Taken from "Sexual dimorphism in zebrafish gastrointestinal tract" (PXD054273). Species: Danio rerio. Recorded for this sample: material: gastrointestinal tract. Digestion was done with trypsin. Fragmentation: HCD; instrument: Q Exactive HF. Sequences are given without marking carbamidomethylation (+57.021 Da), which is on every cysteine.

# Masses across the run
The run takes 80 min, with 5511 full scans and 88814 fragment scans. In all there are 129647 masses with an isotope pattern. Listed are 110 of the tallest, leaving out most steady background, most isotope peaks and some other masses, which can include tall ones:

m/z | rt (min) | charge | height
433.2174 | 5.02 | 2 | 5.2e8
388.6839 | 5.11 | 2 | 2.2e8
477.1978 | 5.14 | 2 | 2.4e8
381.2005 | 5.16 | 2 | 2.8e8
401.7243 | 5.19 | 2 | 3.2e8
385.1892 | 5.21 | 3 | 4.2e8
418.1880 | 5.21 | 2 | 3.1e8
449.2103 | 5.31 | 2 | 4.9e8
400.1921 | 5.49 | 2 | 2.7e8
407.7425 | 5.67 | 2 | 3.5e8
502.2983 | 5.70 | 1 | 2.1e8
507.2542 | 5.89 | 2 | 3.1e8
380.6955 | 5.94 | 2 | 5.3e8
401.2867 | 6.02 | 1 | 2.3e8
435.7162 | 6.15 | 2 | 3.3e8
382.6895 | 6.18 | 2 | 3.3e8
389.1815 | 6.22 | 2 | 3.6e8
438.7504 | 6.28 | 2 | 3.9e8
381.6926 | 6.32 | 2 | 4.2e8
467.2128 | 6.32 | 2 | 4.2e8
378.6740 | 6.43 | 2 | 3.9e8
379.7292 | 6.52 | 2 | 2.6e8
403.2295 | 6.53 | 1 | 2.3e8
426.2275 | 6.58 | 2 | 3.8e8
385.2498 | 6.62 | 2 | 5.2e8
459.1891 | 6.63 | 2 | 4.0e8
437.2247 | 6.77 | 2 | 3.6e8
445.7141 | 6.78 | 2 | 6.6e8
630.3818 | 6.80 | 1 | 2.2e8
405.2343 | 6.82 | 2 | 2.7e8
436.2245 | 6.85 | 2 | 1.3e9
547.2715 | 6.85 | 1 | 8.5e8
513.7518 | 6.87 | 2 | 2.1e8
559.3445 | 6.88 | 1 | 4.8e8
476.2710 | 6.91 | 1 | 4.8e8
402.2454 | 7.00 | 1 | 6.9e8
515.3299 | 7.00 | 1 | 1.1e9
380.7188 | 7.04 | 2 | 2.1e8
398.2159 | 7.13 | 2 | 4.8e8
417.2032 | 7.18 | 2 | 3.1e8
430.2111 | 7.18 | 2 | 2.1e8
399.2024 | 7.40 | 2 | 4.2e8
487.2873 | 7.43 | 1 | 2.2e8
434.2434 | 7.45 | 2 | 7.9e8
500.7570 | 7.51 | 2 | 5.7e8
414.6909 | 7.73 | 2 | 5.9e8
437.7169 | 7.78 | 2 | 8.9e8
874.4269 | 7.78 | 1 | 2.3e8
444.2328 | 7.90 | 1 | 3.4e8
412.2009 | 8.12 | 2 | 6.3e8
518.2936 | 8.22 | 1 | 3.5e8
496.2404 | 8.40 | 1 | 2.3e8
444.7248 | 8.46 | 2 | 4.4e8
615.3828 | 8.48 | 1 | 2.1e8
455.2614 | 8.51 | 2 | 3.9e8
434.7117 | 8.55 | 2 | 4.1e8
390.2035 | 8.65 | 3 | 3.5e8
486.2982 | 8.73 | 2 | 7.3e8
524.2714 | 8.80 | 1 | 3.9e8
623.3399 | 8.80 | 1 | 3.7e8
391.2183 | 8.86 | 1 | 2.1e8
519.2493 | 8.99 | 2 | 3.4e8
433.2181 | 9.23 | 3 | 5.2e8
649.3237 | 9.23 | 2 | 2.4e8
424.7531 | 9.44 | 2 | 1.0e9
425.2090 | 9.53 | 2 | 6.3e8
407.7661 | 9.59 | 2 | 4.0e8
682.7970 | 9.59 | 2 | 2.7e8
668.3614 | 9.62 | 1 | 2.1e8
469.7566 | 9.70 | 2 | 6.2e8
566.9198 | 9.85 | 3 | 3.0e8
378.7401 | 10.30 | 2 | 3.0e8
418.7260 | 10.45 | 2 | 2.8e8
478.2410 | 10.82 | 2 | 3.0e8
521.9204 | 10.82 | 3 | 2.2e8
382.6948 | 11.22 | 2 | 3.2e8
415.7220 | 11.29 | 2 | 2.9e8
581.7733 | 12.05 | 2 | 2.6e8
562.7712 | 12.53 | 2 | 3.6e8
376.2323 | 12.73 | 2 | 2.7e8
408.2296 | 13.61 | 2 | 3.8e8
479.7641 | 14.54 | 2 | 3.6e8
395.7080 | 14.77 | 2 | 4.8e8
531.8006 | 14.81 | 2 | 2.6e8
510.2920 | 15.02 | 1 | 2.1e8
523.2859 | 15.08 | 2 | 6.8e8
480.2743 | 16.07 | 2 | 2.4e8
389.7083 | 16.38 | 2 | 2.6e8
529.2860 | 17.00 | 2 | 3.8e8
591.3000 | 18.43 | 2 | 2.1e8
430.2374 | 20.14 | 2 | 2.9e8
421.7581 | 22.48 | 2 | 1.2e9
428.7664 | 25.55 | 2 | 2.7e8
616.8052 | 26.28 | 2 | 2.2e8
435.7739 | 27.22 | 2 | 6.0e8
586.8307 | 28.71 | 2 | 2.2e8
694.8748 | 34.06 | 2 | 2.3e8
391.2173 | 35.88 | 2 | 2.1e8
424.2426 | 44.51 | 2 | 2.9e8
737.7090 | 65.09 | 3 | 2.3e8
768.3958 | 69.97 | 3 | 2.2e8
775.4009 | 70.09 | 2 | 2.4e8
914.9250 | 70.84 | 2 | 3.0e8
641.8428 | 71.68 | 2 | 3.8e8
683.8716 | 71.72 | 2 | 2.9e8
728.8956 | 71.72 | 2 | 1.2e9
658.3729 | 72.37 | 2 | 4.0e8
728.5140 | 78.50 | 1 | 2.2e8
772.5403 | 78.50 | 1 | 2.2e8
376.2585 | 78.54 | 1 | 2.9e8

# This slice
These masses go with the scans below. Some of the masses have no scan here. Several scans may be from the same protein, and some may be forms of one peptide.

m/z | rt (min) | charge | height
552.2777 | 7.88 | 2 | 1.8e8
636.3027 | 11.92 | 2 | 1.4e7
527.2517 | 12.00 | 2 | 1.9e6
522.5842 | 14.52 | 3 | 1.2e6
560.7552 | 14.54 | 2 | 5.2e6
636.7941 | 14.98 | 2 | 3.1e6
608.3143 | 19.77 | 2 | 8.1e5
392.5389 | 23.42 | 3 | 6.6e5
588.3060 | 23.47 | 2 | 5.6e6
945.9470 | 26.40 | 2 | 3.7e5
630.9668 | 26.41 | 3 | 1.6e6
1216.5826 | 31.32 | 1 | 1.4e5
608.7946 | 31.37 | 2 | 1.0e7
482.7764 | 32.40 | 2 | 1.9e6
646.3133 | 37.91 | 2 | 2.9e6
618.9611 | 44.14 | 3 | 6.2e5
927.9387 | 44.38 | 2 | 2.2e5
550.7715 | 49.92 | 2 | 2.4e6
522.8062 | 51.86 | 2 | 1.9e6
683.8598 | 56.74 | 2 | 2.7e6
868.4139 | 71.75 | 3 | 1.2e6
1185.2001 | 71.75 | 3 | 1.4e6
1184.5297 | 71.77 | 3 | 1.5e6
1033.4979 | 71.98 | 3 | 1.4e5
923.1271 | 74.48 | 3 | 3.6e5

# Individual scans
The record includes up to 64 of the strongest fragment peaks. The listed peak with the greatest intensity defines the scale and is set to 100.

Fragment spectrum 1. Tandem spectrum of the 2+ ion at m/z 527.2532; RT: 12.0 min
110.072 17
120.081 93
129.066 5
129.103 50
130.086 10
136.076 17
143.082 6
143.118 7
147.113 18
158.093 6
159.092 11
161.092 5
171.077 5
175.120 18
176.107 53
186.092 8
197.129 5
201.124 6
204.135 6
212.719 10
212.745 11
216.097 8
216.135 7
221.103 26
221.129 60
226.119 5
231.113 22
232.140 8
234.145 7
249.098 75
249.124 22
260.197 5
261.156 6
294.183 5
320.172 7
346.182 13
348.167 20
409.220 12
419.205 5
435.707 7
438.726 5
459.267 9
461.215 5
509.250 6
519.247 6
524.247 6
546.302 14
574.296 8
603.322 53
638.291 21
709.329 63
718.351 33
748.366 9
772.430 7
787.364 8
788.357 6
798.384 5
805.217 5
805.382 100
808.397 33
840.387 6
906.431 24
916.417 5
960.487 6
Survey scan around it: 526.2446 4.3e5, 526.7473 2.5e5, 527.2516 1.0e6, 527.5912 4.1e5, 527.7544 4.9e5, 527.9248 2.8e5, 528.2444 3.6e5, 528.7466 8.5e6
Assignment: FTSDGSINGR (99%)
Identified fragments: 120.081 immonium F | 158.093 y(1)-NH3 | 175.120 y(1) | 201.124 int SI | 221.129 a(2) | 231.113 b(2)-H2O | 232.140 y(2) | 249.124 b(2) | 346.182 y(3) | 459.267 y(4) | 546.302 y(5) | 603.322 y(6) | 718.351 y(7) | 787.364 y(8)-H2O | 788.357 y(8)-NH3 | 805.382 y(8) | 906.431 y(9)

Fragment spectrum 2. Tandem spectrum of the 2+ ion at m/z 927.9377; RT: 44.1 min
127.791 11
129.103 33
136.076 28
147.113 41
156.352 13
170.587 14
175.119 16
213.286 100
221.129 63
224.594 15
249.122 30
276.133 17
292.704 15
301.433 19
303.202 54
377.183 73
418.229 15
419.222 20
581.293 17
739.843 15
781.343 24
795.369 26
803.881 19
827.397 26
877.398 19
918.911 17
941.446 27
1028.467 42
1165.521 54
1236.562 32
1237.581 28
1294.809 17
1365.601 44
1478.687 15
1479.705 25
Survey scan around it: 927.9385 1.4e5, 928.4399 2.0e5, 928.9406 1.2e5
Assignment: TFQIEAHSTCVYDGVK (99%)
Identified fragments: 129.103 y(1)-H2O | 136.076 immonium Y | 147.113 y(1) | 221.129 a(2) | 249.122 b(2) | 276.133 int FQ | 303.202 y(3) | 377.183 b(3) | 418.229 y(4) | 581.293 y(5) | 739.843 y(13)++ | 795.369 y(14)-NH3++ | 803.881 y(14)++ | 827.397 b(7) | 877.398 y(15)++ | 941.446 y(8) | 1028.467 y(9) | 1165.521 y(10) | 1236.562 y(11) | 1365.601 y(12) | 1478.687 y(13)

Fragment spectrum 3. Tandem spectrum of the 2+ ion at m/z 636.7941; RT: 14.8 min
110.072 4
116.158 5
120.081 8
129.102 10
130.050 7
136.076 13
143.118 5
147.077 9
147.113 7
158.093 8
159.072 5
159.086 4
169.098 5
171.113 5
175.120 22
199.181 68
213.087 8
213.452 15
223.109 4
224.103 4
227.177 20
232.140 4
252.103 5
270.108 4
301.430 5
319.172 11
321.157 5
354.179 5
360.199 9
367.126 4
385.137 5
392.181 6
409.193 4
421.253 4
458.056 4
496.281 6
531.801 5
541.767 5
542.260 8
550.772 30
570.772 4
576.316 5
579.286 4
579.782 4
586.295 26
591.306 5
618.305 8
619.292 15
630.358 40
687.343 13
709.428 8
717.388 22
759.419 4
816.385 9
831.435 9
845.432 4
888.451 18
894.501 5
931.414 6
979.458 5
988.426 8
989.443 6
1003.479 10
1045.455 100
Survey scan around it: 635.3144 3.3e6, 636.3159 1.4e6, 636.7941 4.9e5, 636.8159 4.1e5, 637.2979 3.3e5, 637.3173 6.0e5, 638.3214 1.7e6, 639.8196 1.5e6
Assignment: N(deam)GPDGNSPTLSGR (98%)
Identified fragments: 158.093 y(1)-NH3 | 175.120 y(1) | 232.140 y(2) | 252.103 b(3)-H2O | 270.108 b(3) | 319.172 y(3) | 367.126 b(4)-H2O | 385.137 b(4) | 541.767 y(11)-H2O++ | 542.260 y(11)-NH3++ | 550.772 y(11)++ | 570.772 y(12)-NH3++ | 579.286 y(12)++ | 579.782 y(12)++ isotope | 630.358 y(6) | 717.388 y(7) | 831.435 y(8) | 888.451 y(9) | 1003.479 y(10)

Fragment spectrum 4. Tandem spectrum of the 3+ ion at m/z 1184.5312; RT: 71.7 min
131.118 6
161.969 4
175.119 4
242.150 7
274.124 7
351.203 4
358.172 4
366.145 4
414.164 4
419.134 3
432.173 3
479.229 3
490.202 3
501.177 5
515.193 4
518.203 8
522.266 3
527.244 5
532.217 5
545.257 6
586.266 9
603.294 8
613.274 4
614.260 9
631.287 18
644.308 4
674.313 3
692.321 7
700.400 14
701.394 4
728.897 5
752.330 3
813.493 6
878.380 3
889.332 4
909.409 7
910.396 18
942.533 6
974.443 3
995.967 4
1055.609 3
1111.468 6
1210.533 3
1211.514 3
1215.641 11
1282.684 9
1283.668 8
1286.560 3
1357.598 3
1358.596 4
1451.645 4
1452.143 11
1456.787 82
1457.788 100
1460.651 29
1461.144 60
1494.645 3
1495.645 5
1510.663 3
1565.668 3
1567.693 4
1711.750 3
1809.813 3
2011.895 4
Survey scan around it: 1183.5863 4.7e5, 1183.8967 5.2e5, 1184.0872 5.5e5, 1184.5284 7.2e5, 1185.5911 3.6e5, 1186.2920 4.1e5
Assignment: LCGSNVPSTFQTTDN(deam)SLYAHFVSDGSNEGNGFK (35%); alternatively LCGSNVPSTFQTTDNSLYAHFVSDGSNEGNGFK isolated at M+1 (25%); alternatively LCGSNVPSTFQ(deam)TTDNSLYAHFVSDGSNEGNGFK (5%)
Identified fragments (top candidate): 274.124 b(2) | 351.203 y(3) | 358.172 int GSNV | 419.134 int CGSN | 515.193 b(5)-NH3 | 522.266 y(5) | 532.217 b(5) | 603.294 a(6) | 613.274 b(6)-H2O | 614.260 b(6)-NH3 | 631.287 b(6) | 909.409 y(9) | 1111.468 y(11) | 1210.533 y(12) | 1357.598 y(13) | 1358.596 y(13) isotope | 1452.143 y(27)-H2O++ | 1461.144 y(27)++ | 1494.645 y(14) | 1495.645 y(14) isotope | 1510.663 y(28)++ | 1565.668 y(15) | 1567.693 y(29)++ | 1711.750 y(16)-NH3

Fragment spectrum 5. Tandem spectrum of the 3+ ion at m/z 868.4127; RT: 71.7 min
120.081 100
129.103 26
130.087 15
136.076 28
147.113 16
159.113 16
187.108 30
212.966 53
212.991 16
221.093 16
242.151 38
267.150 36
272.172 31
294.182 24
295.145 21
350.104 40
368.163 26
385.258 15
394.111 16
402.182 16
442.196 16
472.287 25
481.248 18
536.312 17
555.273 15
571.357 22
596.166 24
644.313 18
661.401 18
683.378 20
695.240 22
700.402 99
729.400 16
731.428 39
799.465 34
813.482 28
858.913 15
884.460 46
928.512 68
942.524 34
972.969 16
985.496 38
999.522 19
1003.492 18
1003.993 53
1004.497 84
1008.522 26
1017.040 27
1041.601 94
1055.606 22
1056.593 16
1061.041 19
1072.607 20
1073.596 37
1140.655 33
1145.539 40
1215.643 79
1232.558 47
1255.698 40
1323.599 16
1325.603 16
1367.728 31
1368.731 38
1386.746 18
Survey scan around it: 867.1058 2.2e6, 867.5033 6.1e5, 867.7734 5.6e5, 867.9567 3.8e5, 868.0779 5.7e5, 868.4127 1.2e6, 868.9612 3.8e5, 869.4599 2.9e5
Assignment: VSVQQFHLDTSQSCTSNFLEFK isolated at M+1 (90%)
Identified fragments: 120.081 immonium F | 129.103 y(1)-H2O | 130.087 y(1)-NH3 | 147.113 y(1) | 159.113 a(2) | 187.108 b(2) | 294.182 y(2) | 536.312 y(4) | 683.378 y(5) | 884.460 y(7) | 985.496 y(8) | 1145.539 y(9) | 1232.558 y(10)

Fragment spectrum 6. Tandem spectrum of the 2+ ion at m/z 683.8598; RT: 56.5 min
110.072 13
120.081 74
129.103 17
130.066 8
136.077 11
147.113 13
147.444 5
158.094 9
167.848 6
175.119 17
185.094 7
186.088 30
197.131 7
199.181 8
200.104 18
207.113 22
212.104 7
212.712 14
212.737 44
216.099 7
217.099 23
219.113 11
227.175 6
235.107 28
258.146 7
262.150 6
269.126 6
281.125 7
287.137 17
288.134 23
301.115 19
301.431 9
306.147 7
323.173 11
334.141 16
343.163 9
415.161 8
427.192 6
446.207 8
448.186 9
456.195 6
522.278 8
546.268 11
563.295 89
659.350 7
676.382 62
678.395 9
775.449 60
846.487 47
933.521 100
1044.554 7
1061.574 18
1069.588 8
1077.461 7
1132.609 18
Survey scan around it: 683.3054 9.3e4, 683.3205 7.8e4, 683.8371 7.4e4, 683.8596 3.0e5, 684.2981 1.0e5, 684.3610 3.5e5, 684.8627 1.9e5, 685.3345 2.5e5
Assignment: FSAQSAVLPSGFR (99%)
Identified fragments: 120.081 immonium F | 158.094 y(1)-NH3 | 175.119 y(1) | 185.094 int PS | 200.104 int AQ | 207.113 a(2) | 216.099 int QS | 217.099 b(2)-H2O | 235.107 b(2) | 258.146 int SAV | 269.126 int SAQ-H2O | 287.137 int SAQ | 288.134 b(3)-H2O | 306.147 b(3) | 522.278 y(10)-H2O++ | 546.268 y(5)-NH3 | 563.295 y(5) | 659.350 y(6)-NH3 | 676.382 y(6) | 775.449 y(7) | 846.487 y(8) | 933.521 y(9) | 1044.554 y(10)-NH3 | 1061.574 y(10) | 1132.609 y(11)

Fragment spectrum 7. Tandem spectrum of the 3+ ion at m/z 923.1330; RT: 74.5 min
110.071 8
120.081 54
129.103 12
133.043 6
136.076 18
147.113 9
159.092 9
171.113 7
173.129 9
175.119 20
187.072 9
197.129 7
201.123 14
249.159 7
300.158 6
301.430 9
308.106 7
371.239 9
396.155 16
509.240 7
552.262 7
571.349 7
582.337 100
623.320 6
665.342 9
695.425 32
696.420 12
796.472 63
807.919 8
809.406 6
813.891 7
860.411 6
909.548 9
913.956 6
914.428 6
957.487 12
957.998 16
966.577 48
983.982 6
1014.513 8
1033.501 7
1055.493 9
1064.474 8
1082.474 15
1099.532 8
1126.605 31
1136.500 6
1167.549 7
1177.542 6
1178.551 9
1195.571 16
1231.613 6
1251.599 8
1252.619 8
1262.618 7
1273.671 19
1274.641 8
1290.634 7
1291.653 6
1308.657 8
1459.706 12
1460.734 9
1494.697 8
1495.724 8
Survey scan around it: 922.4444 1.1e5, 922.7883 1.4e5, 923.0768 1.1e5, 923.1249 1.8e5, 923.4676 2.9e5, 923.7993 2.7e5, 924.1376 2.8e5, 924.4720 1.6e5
Assignment: IYDGPSTNSFLLGEFCGLTLPNPVR (99%)
Identified fragments: 120.081 immonium F | 133.043 immonium C(cam) | 136.076 immonium Y | 171.113 int LG | 175.119 y(1) | 187.072 int GE | 197.129 int PV | 249.159 a(2) | 300.158 int LGE | 308.106 int FC | 371.239 y(3) | 582.337 y(5) | 695.425 y(6) | 796.472 y(7) | 909.548 y(8) | 966.577 y(9) | 1064.474 b(10)-H2O | 1082.474 b(10) | 1126.605 y(10) | 1177.542 b(11)-H2O | 1178.551 b(11)-NH3 | 1195.571 b(11) | 1273.671 y(11) | 1290.634 b(12)-H2O | 1308.657 b(12) | 1494.697 b(14)

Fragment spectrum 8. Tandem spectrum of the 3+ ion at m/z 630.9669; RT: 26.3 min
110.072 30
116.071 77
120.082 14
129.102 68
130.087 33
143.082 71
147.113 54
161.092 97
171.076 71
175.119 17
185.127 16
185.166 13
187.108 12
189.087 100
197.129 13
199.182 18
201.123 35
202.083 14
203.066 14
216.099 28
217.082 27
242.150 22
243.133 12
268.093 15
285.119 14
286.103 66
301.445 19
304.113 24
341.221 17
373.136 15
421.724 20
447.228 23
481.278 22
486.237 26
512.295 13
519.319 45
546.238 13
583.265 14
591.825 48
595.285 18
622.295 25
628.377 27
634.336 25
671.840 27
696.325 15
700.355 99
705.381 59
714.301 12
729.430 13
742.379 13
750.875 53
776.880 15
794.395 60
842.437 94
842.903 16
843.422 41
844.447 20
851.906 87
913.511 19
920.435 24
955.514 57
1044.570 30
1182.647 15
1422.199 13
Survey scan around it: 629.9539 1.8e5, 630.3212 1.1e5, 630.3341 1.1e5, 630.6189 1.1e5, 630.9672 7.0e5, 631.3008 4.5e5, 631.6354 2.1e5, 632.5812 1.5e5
Assignment: STDSTGCGGIIHADTGTIK (99%)
Identified fragments: 110.072 immonium H | 129.102 y(1)-H2O | 130.087 y(1)-NH3 | 147.113 y(1) | 161.092 a(2) | 171.076 b(2)-H2O | 189.087 b(2) | 201.123 y(4)-NH3++ | 203.066 int DS | 217.082 int TD | 286.103 b(3)-H2O | 304.113 b(3) | 341.221 int GGII | 373.136 b(4)-H2O | 421.724 y(8)++ | 519.319 y(5) | 591.825 y(12)++ | 634.336 y(6) | 671.840 y(13)++ | 700.355 y(14)++ | 705.381 y(7) | 750.875 y(15)++ | 794.395 y(16)++ | 842.437 y(8) | 842.903 y(17)-H2O++ | 851.906 y(17)++ | 955.514 y(9) | 1182.647 y(12)

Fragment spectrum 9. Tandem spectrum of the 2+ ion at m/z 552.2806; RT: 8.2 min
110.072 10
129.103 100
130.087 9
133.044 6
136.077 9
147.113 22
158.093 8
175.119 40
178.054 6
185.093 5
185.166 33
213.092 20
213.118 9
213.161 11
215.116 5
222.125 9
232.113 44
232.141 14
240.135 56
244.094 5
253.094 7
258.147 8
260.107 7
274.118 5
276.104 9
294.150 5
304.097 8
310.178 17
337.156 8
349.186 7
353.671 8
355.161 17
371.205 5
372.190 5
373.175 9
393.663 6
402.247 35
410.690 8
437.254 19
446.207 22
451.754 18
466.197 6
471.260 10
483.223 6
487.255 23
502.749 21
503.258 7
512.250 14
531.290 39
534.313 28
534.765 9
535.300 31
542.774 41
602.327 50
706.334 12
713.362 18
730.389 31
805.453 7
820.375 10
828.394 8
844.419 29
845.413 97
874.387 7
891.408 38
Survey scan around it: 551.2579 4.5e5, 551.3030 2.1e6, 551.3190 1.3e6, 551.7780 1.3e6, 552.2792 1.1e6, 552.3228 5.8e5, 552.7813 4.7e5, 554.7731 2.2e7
Assignment: EKDQAEGLGR isolated at M+1 (99%)
Identified fragments: 158.093 y(1)-NH3 | 175.119 y(1) | 215.116 y(2)-NH3 | 232.141 y(2) | 240.135 b(2)-H2O | 244.094 int DQ | 258.147 b(2) | 355.161 b(3)-H2O | 372.190 int KDQ | 373.175 b(3) | 402.247 y(4) | 483.223 b(4)-H2O | 487.255 y(9)++ | 531.290 y(5) | 542.774 precursor-H2O++ | 602.327 y(6) | 713.362 y(7)-NH3 | 730.389 y(7) | 828.394 y(8)-NH3 | 845.413 y(8)

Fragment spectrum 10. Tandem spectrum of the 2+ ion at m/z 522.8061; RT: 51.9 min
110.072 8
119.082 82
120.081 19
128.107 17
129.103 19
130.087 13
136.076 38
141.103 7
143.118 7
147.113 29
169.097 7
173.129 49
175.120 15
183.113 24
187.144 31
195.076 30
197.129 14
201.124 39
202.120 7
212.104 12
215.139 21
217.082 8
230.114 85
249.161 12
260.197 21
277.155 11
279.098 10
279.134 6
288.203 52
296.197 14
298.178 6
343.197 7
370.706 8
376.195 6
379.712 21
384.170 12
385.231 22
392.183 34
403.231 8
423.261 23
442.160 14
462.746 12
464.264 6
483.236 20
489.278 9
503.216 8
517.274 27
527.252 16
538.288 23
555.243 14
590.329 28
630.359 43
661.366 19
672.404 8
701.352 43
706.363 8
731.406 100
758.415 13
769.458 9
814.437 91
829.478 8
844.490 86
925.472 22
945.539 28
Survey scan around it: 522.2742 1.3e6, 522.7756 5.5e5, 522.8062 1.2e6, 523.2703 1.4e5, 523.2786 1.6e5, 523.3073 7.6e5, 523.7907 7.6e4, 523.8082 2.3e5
Assignment: VTLTINDLR (99%)
Identified fragments: 173.129 a(2) | 175.120 y(1) | 183.113 b(2)-H2O | 201.124 b(2) | 288.203 y(2) | 296.197 b(3)-H2O | 403.231 y(3) | 464.264 y(8)-H2O++ | 517.274 y(4) | 630.359 y(5) | 731.406 y(6) | 844.490 y(7) | 945.539 y(8)

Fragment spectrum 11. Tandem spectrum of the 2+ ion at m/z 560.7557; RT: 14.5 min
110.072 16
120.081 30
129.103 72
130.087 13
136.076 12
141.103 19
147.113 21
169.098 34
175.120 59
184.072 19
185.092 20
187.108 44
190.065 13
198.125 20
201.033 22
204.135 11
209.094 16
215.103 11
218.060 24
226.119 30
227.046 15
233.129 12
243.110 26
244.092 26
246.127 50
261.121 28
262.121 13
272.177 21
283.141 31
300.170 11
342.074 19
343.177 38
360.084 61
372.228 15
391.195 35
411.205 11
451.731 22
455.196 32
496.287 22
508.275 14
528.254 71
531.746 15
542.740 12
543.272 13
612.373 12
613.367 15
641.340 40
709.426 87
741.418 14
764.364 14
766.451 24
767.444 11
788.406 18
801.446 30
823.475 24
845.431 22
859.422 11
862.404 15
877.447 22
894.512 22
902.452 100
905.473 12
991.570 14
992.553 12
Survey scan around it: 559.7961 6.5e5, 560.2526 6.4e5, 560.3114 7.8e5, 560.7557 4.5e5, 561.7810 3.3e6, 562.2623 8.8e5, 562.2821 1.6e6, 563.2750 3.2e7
Assignment: GCGGFLHTDR isolated at M+1 (99%)
Identified fragments: 110.072 immonium H | 120.081 immonium F | 175.120 y(1) | 190.065 a(2) | 218.060 b(2) | 262.121 int GGF | 391.195 y(3) | 451.731 y(8)++ | 528.254 y(4) | 531.746 y(9)++ | 641.340 y(5) | 788.406 y(6) | 845.431 y(7) | 902.452 y(8)

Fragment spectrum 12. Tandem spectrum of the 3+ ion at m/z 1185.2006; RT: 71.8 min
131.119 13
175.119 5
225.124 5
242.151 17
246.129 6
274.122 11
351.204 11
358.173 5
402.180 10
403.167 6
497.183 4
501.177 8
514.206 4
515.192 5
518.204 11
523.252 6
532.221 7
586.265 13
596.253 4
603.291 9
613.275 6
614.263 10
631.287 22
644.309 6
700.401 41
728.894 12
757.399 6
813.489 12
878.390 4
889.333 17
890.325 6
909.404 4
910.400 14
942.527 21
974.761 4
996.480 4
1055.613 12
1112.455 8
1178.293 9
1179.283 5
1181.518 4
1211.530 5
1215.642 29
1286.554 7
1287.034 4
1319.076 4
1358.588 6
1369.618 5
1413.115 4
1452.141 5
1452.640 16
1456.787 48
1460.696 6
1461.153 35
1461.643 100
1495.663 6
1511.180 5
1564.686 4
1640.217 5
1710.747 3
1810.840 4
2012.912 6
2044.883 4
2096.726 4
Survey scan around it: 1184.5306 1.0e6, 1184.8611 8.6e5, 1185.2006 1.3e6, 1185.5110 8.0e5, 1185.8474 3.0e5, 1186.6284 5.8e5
Assignment: LCGSNVPSTFQTTDNSLYAHFVSDGSNEGN(deam)GFK isolated at M+2 (90%)
Identified fragments: 246.129 a(2) | 274.122 b(2) | 351.204 y(3) | 358.173 int GSNV | 514.206 b(5)-H2O | 515.192 b(5)-NH3 | 523.252 y(5) | 532.221 b(5) | 603.291 a(6) | 613.275 b(6)-H2O | 614.263 b(6)-NH3 | 631.287 b(6) | 910.400 y(9) | 1112.455 y(11) | 1211.530 y(12) | 1358.588 y(13) | 1452.141 y(27)-H2O++ | 1452.640 y(27)-NH3++ | 1461.153 y(27)++ | 1461.643 y(27)++ isotope | 1495.663 y(14) | 1710.747 y(32)-H2O++

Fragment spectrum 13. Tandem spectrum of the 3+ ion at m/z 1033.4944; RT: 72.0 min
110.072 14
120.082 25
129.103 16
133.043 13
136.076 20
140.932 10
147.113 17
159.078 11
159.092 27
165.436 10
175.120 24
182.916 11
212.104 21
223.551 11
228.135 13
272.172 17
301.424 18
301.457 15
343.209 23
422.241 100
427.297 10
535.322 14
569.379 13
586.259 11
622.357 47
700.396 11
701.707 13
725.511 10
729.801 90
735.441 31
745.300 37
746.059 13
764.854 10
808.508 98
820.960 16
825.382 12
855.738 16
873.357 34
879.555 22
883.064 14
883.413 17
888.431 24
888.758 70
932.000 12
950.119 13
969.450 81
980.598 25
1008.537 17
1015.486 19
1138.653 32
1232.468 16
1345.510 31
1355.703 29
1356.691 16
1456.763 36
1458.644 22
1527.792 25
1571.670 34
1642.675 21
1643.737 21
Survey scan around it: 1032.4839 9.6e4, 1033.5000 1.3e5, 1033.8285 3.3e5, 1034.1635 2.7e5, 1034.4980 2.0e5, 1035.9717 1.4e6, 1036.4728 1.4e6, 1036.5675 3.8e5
Assignment: M(ox)WSD(-h2o)NIQNDENLLATGCGTTAPAAIIAPR (45%); alternatively M(ox)WS(-h2o)DNIQNDENLLATGCGTTAPAAIIAPR (35%); alternatively MW(ox)S(-h2o)DNIQNDENLLATGCGTTAPAAIIAPR (5%)
Localization is not certain.
Identified fragments (top candidate): 133.043 immonium C(cam) | 159.092 immonium W | 175.120 y(1) | 272.172 y(2) | 343.209 y(3) | 569.379 y(5) | 745.300 b(6) | 808.508 y(8) | 873.357 b(7) | 879.555 y(9) | 980.598 y(10) | 1138.653 y(12) | 1345.510 b(11) | 1355.703 y(14) | 1456.763 y(15) | 1527.792 y(16) | 1571.670 b(13)

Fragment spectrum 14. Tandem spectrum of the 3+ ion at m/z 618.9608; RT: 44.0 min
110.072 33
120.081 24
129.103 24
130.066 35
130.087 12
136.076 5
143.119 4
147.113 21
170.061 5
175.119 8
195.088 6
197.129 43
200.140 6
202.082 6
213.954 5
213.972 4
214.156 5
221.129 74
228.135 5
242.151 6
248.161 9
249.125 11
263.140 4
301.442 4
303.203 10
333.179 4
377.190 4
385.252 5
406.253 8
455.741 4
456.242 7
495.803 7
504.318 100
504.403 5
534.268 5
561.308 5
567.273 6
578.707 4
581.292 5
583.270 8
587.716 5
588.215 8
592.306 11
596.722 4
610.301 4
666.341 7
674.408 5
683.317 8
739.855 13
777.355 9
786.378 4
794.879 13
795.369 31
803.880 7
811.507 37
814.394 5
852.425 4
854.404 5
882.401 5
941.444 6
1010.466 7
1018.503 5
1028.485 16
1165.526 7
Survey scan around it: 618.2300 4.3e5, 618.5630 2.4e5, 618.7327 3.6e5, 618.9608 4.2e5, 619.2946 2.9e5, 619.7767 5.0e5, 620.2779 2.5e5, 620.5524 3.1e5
The same neutral mass as scan 2, at another charge and at about the same time. The peaks in common include that scan's y(1), y(3), y(5), y(8), y(9), y(10), y(13)++ and y(14)++.
Assignment: TFQIEAHSTCVYDGVK (99%)
Identified fragments: 110.072 immonium H | 120.081 immonium F | 129.103 y(1)-H2O | 130.087 y(1)-NH3 | 136.076 immonium Y | 147.113 y(1) | 221.129 a(2) | 249.125 b(2) | 303.203 y(3) | 581.292 y(5) | 583.270 y(10)++ | 683.317 y(12)++ | 739.855 y(13)++ | 794.879 y(14)-H2O++ | 795.369 y(14)-NH3++ | 803.880 y(14)++ | 941.444 y(8) | 1010.466 y(9)-H2O | 1028.485 y(9) | 1165.526 y(10)

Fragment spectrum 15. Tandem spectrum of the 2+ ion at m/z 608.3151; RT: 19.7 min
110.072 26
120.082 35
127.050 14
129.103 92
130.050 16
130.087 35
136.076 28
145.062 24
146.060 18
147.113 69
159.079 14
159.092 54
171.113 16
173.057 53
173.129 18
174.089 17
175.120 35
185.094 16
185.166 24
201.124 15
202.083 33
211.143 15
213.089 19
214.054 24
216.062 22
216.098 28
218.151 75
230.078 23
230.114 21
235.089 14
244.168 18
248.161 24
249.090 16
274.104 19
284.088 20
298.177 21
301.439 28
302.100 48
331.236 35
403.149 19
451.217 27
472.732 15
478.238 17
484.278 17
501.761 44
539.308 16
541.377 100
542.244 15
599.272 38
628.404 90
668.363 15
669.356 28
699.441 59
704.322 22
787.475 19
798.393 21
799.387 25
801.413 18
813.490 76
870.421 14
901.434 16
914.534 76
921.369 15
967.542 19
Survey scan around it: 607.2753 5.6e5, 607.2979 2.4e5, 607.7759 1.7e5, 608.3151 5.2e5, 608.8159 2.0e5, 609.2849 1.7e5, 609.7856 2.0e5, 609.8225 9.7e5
Assignment: DGETNASPLIAK (99%)
Identified fragments: 129.103 y(1)-H2O | 130.087 y(1)-NH3 | 145.062 a(2) | 147.113 y(1) | 159.079 int AS | 173.057 b(2) | 185.094 int SP | 201.124 y(2)-NH3 | 211.143 int PL | 216.098 int TN | 218.151 y(2) | 274.104 a(3) | 284.088 b(3)-H2O | 298.177 int SPL | 302.100 b(3) | 331.236 y(3) | 403.149 b(4) | 541.377 y(5) | 628.404 y(6) | 699.441 y(7) | 813.490 y(8) | 914.534 y(9)

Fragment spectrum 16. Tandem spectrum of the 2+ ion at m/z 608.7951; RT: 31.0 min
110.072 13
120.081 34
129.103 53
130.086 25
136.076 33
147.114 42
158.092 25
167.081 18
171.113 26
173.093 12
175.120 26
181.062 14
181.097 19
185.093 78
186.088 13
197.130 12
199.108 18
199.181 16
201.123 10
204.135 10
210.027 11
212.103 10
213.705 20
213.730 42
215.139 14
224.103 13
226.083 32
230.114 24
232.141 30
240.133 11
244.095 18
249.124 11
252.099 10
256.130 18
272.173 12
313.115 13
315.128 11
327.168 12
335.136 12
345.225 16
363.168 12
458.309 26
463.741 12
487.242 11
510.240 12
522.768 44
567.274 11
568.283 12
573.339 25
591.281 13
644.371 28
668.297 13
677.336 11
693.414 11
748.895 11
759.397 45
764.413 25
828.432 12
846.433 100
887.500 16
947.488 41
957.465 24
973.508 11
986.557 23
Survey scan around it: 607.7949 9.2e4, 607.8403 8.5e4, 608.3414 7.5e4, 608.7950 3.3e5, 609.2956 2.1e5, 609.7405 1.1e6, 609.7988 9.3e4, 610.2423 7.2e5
Assignment: DGPTSDADLIGR (99%)
Identified fragments: 158.092 y(1)-NH3 | 175.120 y(1) | 232.141 y(2) | 252.099 b(3)-H2O | 256.130 int GPT | 345.225 y(3) | 458.309 y(4) | 522.768 y(10)++ | 573.339 y(5) | 644.371 y(6) | 759.397 y(7) | 828.432 y(8)-H2O | 846.433 y(8) | 947.488 y(9)

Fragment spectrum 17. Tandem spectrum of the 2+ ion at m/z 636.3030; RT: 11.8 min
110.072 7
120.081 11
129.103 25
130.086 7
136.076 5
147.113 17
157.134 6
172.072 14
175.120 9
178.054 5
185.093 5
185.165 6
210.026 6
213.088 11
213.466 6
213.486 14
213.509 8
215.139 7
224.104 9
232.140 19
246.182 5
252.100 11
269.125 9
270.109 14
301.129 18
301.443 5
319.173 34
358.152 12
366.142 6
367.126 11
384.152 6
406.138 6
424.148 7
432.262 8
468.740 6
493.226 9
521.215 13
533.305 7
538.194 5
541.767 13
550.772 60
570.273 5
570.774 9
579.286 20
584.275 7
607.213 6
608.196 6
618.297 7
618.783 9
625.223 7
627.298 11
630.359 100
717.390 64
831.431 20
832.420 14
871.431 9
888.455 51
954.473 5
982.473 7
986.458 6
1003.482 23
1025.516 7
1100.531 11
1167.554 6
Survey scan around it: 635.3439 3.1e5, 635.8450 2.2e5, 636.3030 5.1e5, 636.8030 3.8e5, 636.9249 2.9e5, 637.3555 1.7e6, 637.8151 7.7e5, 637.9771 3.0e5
Against scan 3, the neutral mass is about 0.98 Da lighter. The peaks in common include that scan's y(3), y(6), y(7), y(8), y(9), y(10), y(11)++ and y(12)++. Moved by the same mass: scan 3's b(3) to 269.125, b(4) to 384.152.
Assignment: NGPDGNSPTLSGR (99%)
Identified fragments: 172.072 b(2) | 175.120 y(1) | 185.093 int SP | 213.088 int PD | 215.139 int TL | 232.140 y(2) | 252.100 b(3)-NH3 | 269.125 b(3) | 270.109 int GPD | 319.173 y(3) | 366.142 b(4)-H2O | 367.126 b(4)-NH3 | 384.152 b(4) | 424.148 b(5)-NH3 | 432.262 y(4) | 533.305 y(5) | 538.194 b(6)-NH3 | 541.767 y(11)-H2O++ | 550.772 y(11)++ | 570.273 y(12)-H2O++ | 570.774 y(12)-NH3++ | 579.286 y(12)++ | 625.223 b(7)-NH3 | 627.298 precursor-H2O++ | 630.359 y(6) | 717.390 y(7) | 831.431 y(8) | 871.431 y(9)-NH3 | 888.455 y(9) | 986.458 y(10)-NH3 | 1003.482 y(10) | 1100.531 y(11)

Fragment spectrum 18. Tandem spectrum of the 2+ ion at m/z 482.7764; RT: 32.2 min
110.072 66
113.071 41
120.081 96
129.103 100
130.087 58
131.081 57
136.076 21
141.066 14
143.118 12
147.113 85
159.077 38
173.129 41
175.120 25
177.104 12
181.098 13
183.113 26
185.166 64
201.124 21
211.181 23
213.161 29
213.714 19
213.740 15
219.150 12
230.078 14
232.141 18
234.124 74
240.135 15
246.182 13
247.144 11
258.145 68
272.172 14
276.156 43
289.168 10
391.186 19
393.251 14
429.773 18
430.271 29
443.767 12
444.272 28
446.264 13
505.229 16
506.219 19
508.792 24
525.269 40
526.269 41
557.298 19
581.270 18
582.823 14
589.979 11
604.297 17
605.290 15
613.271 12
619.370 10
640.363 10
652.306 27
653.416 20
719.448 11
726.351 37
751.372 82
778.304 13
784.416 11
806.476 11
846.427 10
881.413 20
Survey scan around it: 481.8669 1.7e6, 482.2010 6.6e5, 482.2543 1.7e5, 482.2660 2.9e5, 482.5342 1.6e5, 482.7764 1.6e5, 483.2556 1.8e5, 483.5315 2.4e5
Assignment: ASSNLVFVK (99%)
Identified fragments: 120.081 immonium F | 129.103 y(1)-H2O | 130.087 y(1)-NH3 | 131.081 a(2) | 141.066 b(2)-H2O | 147.113 y(1) | 159.077 b(2) | 246.182 y(2) | 393.251 y(3) | 719.448 y(6) | 806.476 y(7)

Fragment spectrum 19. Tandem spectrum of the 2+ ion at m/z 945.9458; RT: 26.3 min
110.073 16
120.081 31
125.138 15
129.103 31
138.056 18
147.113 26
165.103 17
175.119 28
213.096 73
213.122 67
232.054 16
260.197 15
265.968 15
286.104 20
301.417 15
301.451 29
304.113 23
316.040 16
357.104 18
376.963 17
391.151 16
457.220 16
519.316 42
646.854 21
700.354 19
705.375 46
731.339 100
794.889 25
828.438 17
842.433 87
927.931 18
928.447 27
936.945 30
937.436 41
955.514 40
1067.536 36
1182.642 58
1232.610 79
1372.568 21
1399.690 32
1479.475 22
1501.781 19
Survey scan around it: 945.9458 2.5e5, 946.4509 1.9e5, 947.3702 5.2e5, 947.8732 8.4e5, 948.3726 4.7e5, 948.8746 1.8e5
The same neutral mass as scan 8, at another charge and at about the same time. Recurring here: scan 8's b(3), y(1), y(5), y(7), y(8), y(9), y(12) and y(14)++.
Assignment: STDSTGCGGIIHADTGTIK (99%)
Identified fragments: 110.073 immonium H | 129.103 y(1)-H2O | 147.113 y(1) | 260.197 y(2) | 286.104 b(3)-H2O | 304.113 b(3) | 391.151 b(4) | 519.316 y(5) | 700.354 y(14)++ | 705.375 y(7) | 842.433 y(8) | 936.945 precursor-H2O++ | 937.436 precursor-NH3++ | 955.514 y(9) | 1182.642 y(12) | 1372.568 b(14) | 1399.690 y(14)

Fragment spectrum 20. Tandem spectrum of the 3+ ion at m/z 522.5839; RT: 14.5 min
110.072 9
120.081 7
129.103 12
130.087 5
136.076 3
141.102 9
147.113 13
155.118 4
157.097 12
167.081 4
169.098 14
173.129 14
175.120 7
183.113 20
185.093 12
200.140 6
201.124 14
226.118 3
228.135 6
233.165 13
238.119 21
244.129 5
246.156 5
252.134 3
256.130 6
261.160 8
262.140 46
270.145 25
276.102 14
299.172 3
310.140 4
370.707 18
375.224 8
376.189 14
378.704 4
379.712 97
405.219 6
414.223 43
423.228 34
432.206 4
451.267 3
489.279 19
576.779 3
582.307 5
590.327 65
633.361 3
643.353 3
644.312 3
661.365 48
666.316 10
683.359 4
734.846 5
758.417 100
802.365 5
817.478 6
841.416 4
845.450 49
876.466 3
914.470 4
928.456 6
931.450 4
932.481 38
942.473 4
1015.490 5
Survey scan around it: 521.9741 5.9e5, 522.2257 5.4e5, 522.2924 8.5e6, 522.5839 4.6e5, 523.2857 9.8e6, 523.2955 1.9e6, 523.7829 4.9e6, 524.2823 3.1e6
Assignment: PSTQHSSGTTMYLR (90%)
Identified fragments: 110.072 immonium H | 136.076 immonium Y | 157.097 a(2) | 167.081 b(2)-H2O | 175.120 y(1) | 185.093 b(2) | 451.267 y(3) | 576.779 y(10)++ | 582.307 y(4) | 683.359 y(5) | 734.846 y(13)++ | 841.416 y(7) | 928.456 y(8) | 1015.490 y(9)

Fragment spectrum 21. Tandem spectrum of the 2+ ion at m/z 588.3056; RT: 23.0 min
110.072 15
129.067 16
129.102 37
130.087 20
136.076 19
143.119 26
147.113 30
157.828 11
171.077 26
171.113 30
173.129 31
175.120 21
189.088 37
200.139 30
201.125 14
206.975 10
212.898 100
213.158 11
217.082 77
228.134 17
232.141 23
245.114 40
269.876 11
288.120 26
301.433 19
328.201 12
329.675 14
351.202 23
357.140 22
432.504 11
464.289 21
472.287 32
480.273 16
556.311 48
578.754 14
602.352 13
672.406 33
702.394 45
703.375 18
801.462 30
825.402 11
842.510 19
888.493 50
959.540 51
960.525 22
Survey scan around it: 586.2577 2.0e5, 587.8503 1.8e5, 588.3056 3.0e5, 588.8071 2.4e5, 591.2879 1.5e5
Assignment: TDASVTHIGFK (99%)
Identified fragments: 110.072 immonium H | 129.102 y(1)-H2O | 130.087 y(1)-NH3 | 147.113 y(1) | 189.088 a(2) | 217.082 b(2) | 288.120 b(3) | 351.202 y(3) | 357.140 b(4)-H2O | 464.289 y(4) | 480.273 y(9)++ | 702.394 y(6) | 801.462 y(7) | 825.402 b(8) | 888.493 y(8) | 959.540 y(9)

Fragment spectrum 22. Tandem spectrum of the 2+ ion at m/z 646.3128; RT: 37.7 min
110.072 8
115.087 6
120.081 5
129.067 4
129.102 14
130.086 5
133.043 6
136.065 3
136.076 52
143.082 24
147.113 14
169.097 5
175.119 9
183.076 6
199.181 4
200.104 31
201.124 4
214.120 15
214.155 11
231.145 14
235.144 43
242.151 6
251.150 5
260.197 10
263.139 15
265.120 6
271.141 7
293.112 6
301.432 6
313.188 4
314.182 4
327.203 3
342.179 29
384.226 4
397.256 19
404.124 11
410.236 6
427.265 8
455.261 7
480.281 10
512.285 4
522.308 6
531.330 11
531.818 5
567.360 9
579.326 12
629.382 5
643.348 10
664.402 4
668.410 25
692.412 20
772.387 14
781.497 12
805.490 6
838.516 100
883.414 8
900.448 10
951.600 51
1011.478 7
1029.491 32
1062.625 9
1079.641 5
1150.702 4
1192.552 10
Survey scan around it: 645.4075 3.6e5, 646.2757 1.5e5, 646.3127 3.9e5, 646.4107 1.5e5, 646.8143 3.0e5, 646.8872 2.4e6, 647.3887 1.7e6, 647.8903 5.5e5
Assignment: VYEQEYGYLK (99%)
Identified fragments: 129.102 y(1)-H2O | 130.086 y(1)-NH3 | 136.076 immonium Y | 147.113 y(1) | 235.144 a(2) | 260.197 y(2) | 263.139 b(2) | 480.281 y(4) | 643.348 y(5) | 772.387 y(6) | 883.414 y(7)-NH3 | 900.448 y(7) | 1011.478 y(8)-H2O | 1029.491 y(8) | 1192.552 y(9)
Apparently also in the isolation window: AAAQIGITAVHIK/2 at m/z 646.89, with 143.082 b(2) | 214.120 b(3) | 342.179 b(4) | 397.256 y(3) | 455.261 b(5) | 512.285 b(6) | 567.360 y(5) | 668.410 y(6) | 781.497 y(7) | 838.516 y(8) | 951.600 y(9) | 1150.702 y(11)

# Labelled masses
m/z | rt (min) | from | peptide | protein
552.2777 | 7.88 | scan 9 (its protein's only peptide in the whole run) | EKDQAEGLGR isolated at M+1 | scin (rests on one peptide)
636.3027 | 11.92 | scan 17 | NGPDGNSPTLSGR | cubn
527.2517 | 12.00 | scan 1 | FTSDGSINGR | cubn
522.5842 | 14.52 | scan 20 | PSTQHSSGTTMYLR | cubn
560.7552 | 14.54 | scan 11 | GCGGFLHTDR isolated at M+1 | cubn
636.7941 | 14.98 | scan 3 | N(deam)GPDGNSPTLSGR | cubn
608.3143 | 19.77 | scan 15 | DGETNASPLIAK | cubn
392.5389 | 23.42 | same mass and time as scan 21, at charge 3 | TDASVTHIGFK | cubn
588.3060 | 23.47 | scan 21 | TDASVTHIGFK | cubn
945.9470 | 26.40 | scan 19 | STDSTGCGGIIHADTGTIK | cubn
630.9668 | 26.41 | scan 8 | STDSTGCGGIIHADTGTIK | cubn
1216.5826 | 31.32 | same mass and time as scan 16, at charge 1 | DGPTSDADLIGR | cubn
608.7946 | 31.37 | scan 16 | DGPTSDADLIGR | cubn
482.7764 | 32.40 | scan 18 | ASSNLVFVK | cubn
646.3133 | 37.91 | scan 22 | VYEQEYGYLK | cubn
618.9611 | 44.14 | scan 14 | TFQIEAHSTCVYDGVK | cubn
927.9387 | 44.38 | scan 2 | TFQIEAHSTCVYDGVK | cubn
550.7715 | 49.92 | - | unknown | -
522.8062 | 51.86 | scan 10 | VTLTINDLR | cubn
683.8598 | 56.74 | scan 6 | FSAQSAVLPSGFR | cubn
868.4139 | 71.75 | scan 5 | VSVQQFHLDTSQSCTSNFLEFK isolated at M+1 | cubn
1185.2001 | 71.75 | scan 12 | LCGSNVPSTFQTTDNSLYAHFVSDGSNEGN(deam)GFK isolated at M+2 | cubn
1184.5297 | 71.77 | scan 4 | LCGSNVPSTFQTTDN(deam)SLYAHFVSDGSNEGNGFK (only a guess) | cubn, if the peptide is right
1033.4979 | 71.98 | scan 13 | M(ox)WSD(-h2o)NIQNDENLLATGCGTTAPAAIIAPR (site uncertain) | cubn
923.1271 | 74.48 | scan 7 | IYDGPSTNSFLLGEFCGLTLPNPVR | cubn

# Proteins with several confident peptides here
- Scans 1, 2, 3, 5, 6, 7, 8, 10, 11, 12, 13, 14, 15, 16, 17, 18, 19, 20, 21 and 22: 17 peptides of Cubilin (cubn, A0A8M9PME6). These scans cover residues 1928-1952, 2057-2068, 2089-2098, 2107-2116, 2173-2218, 2295-2306, 2313-2326, 2329-2339, 2501-2509, 2807-2825, 2875-2903, 2972-2987, 3323-3344, 3401-3410 and 3600-3621 of its 3626 residues. Scan 4 may belong here too.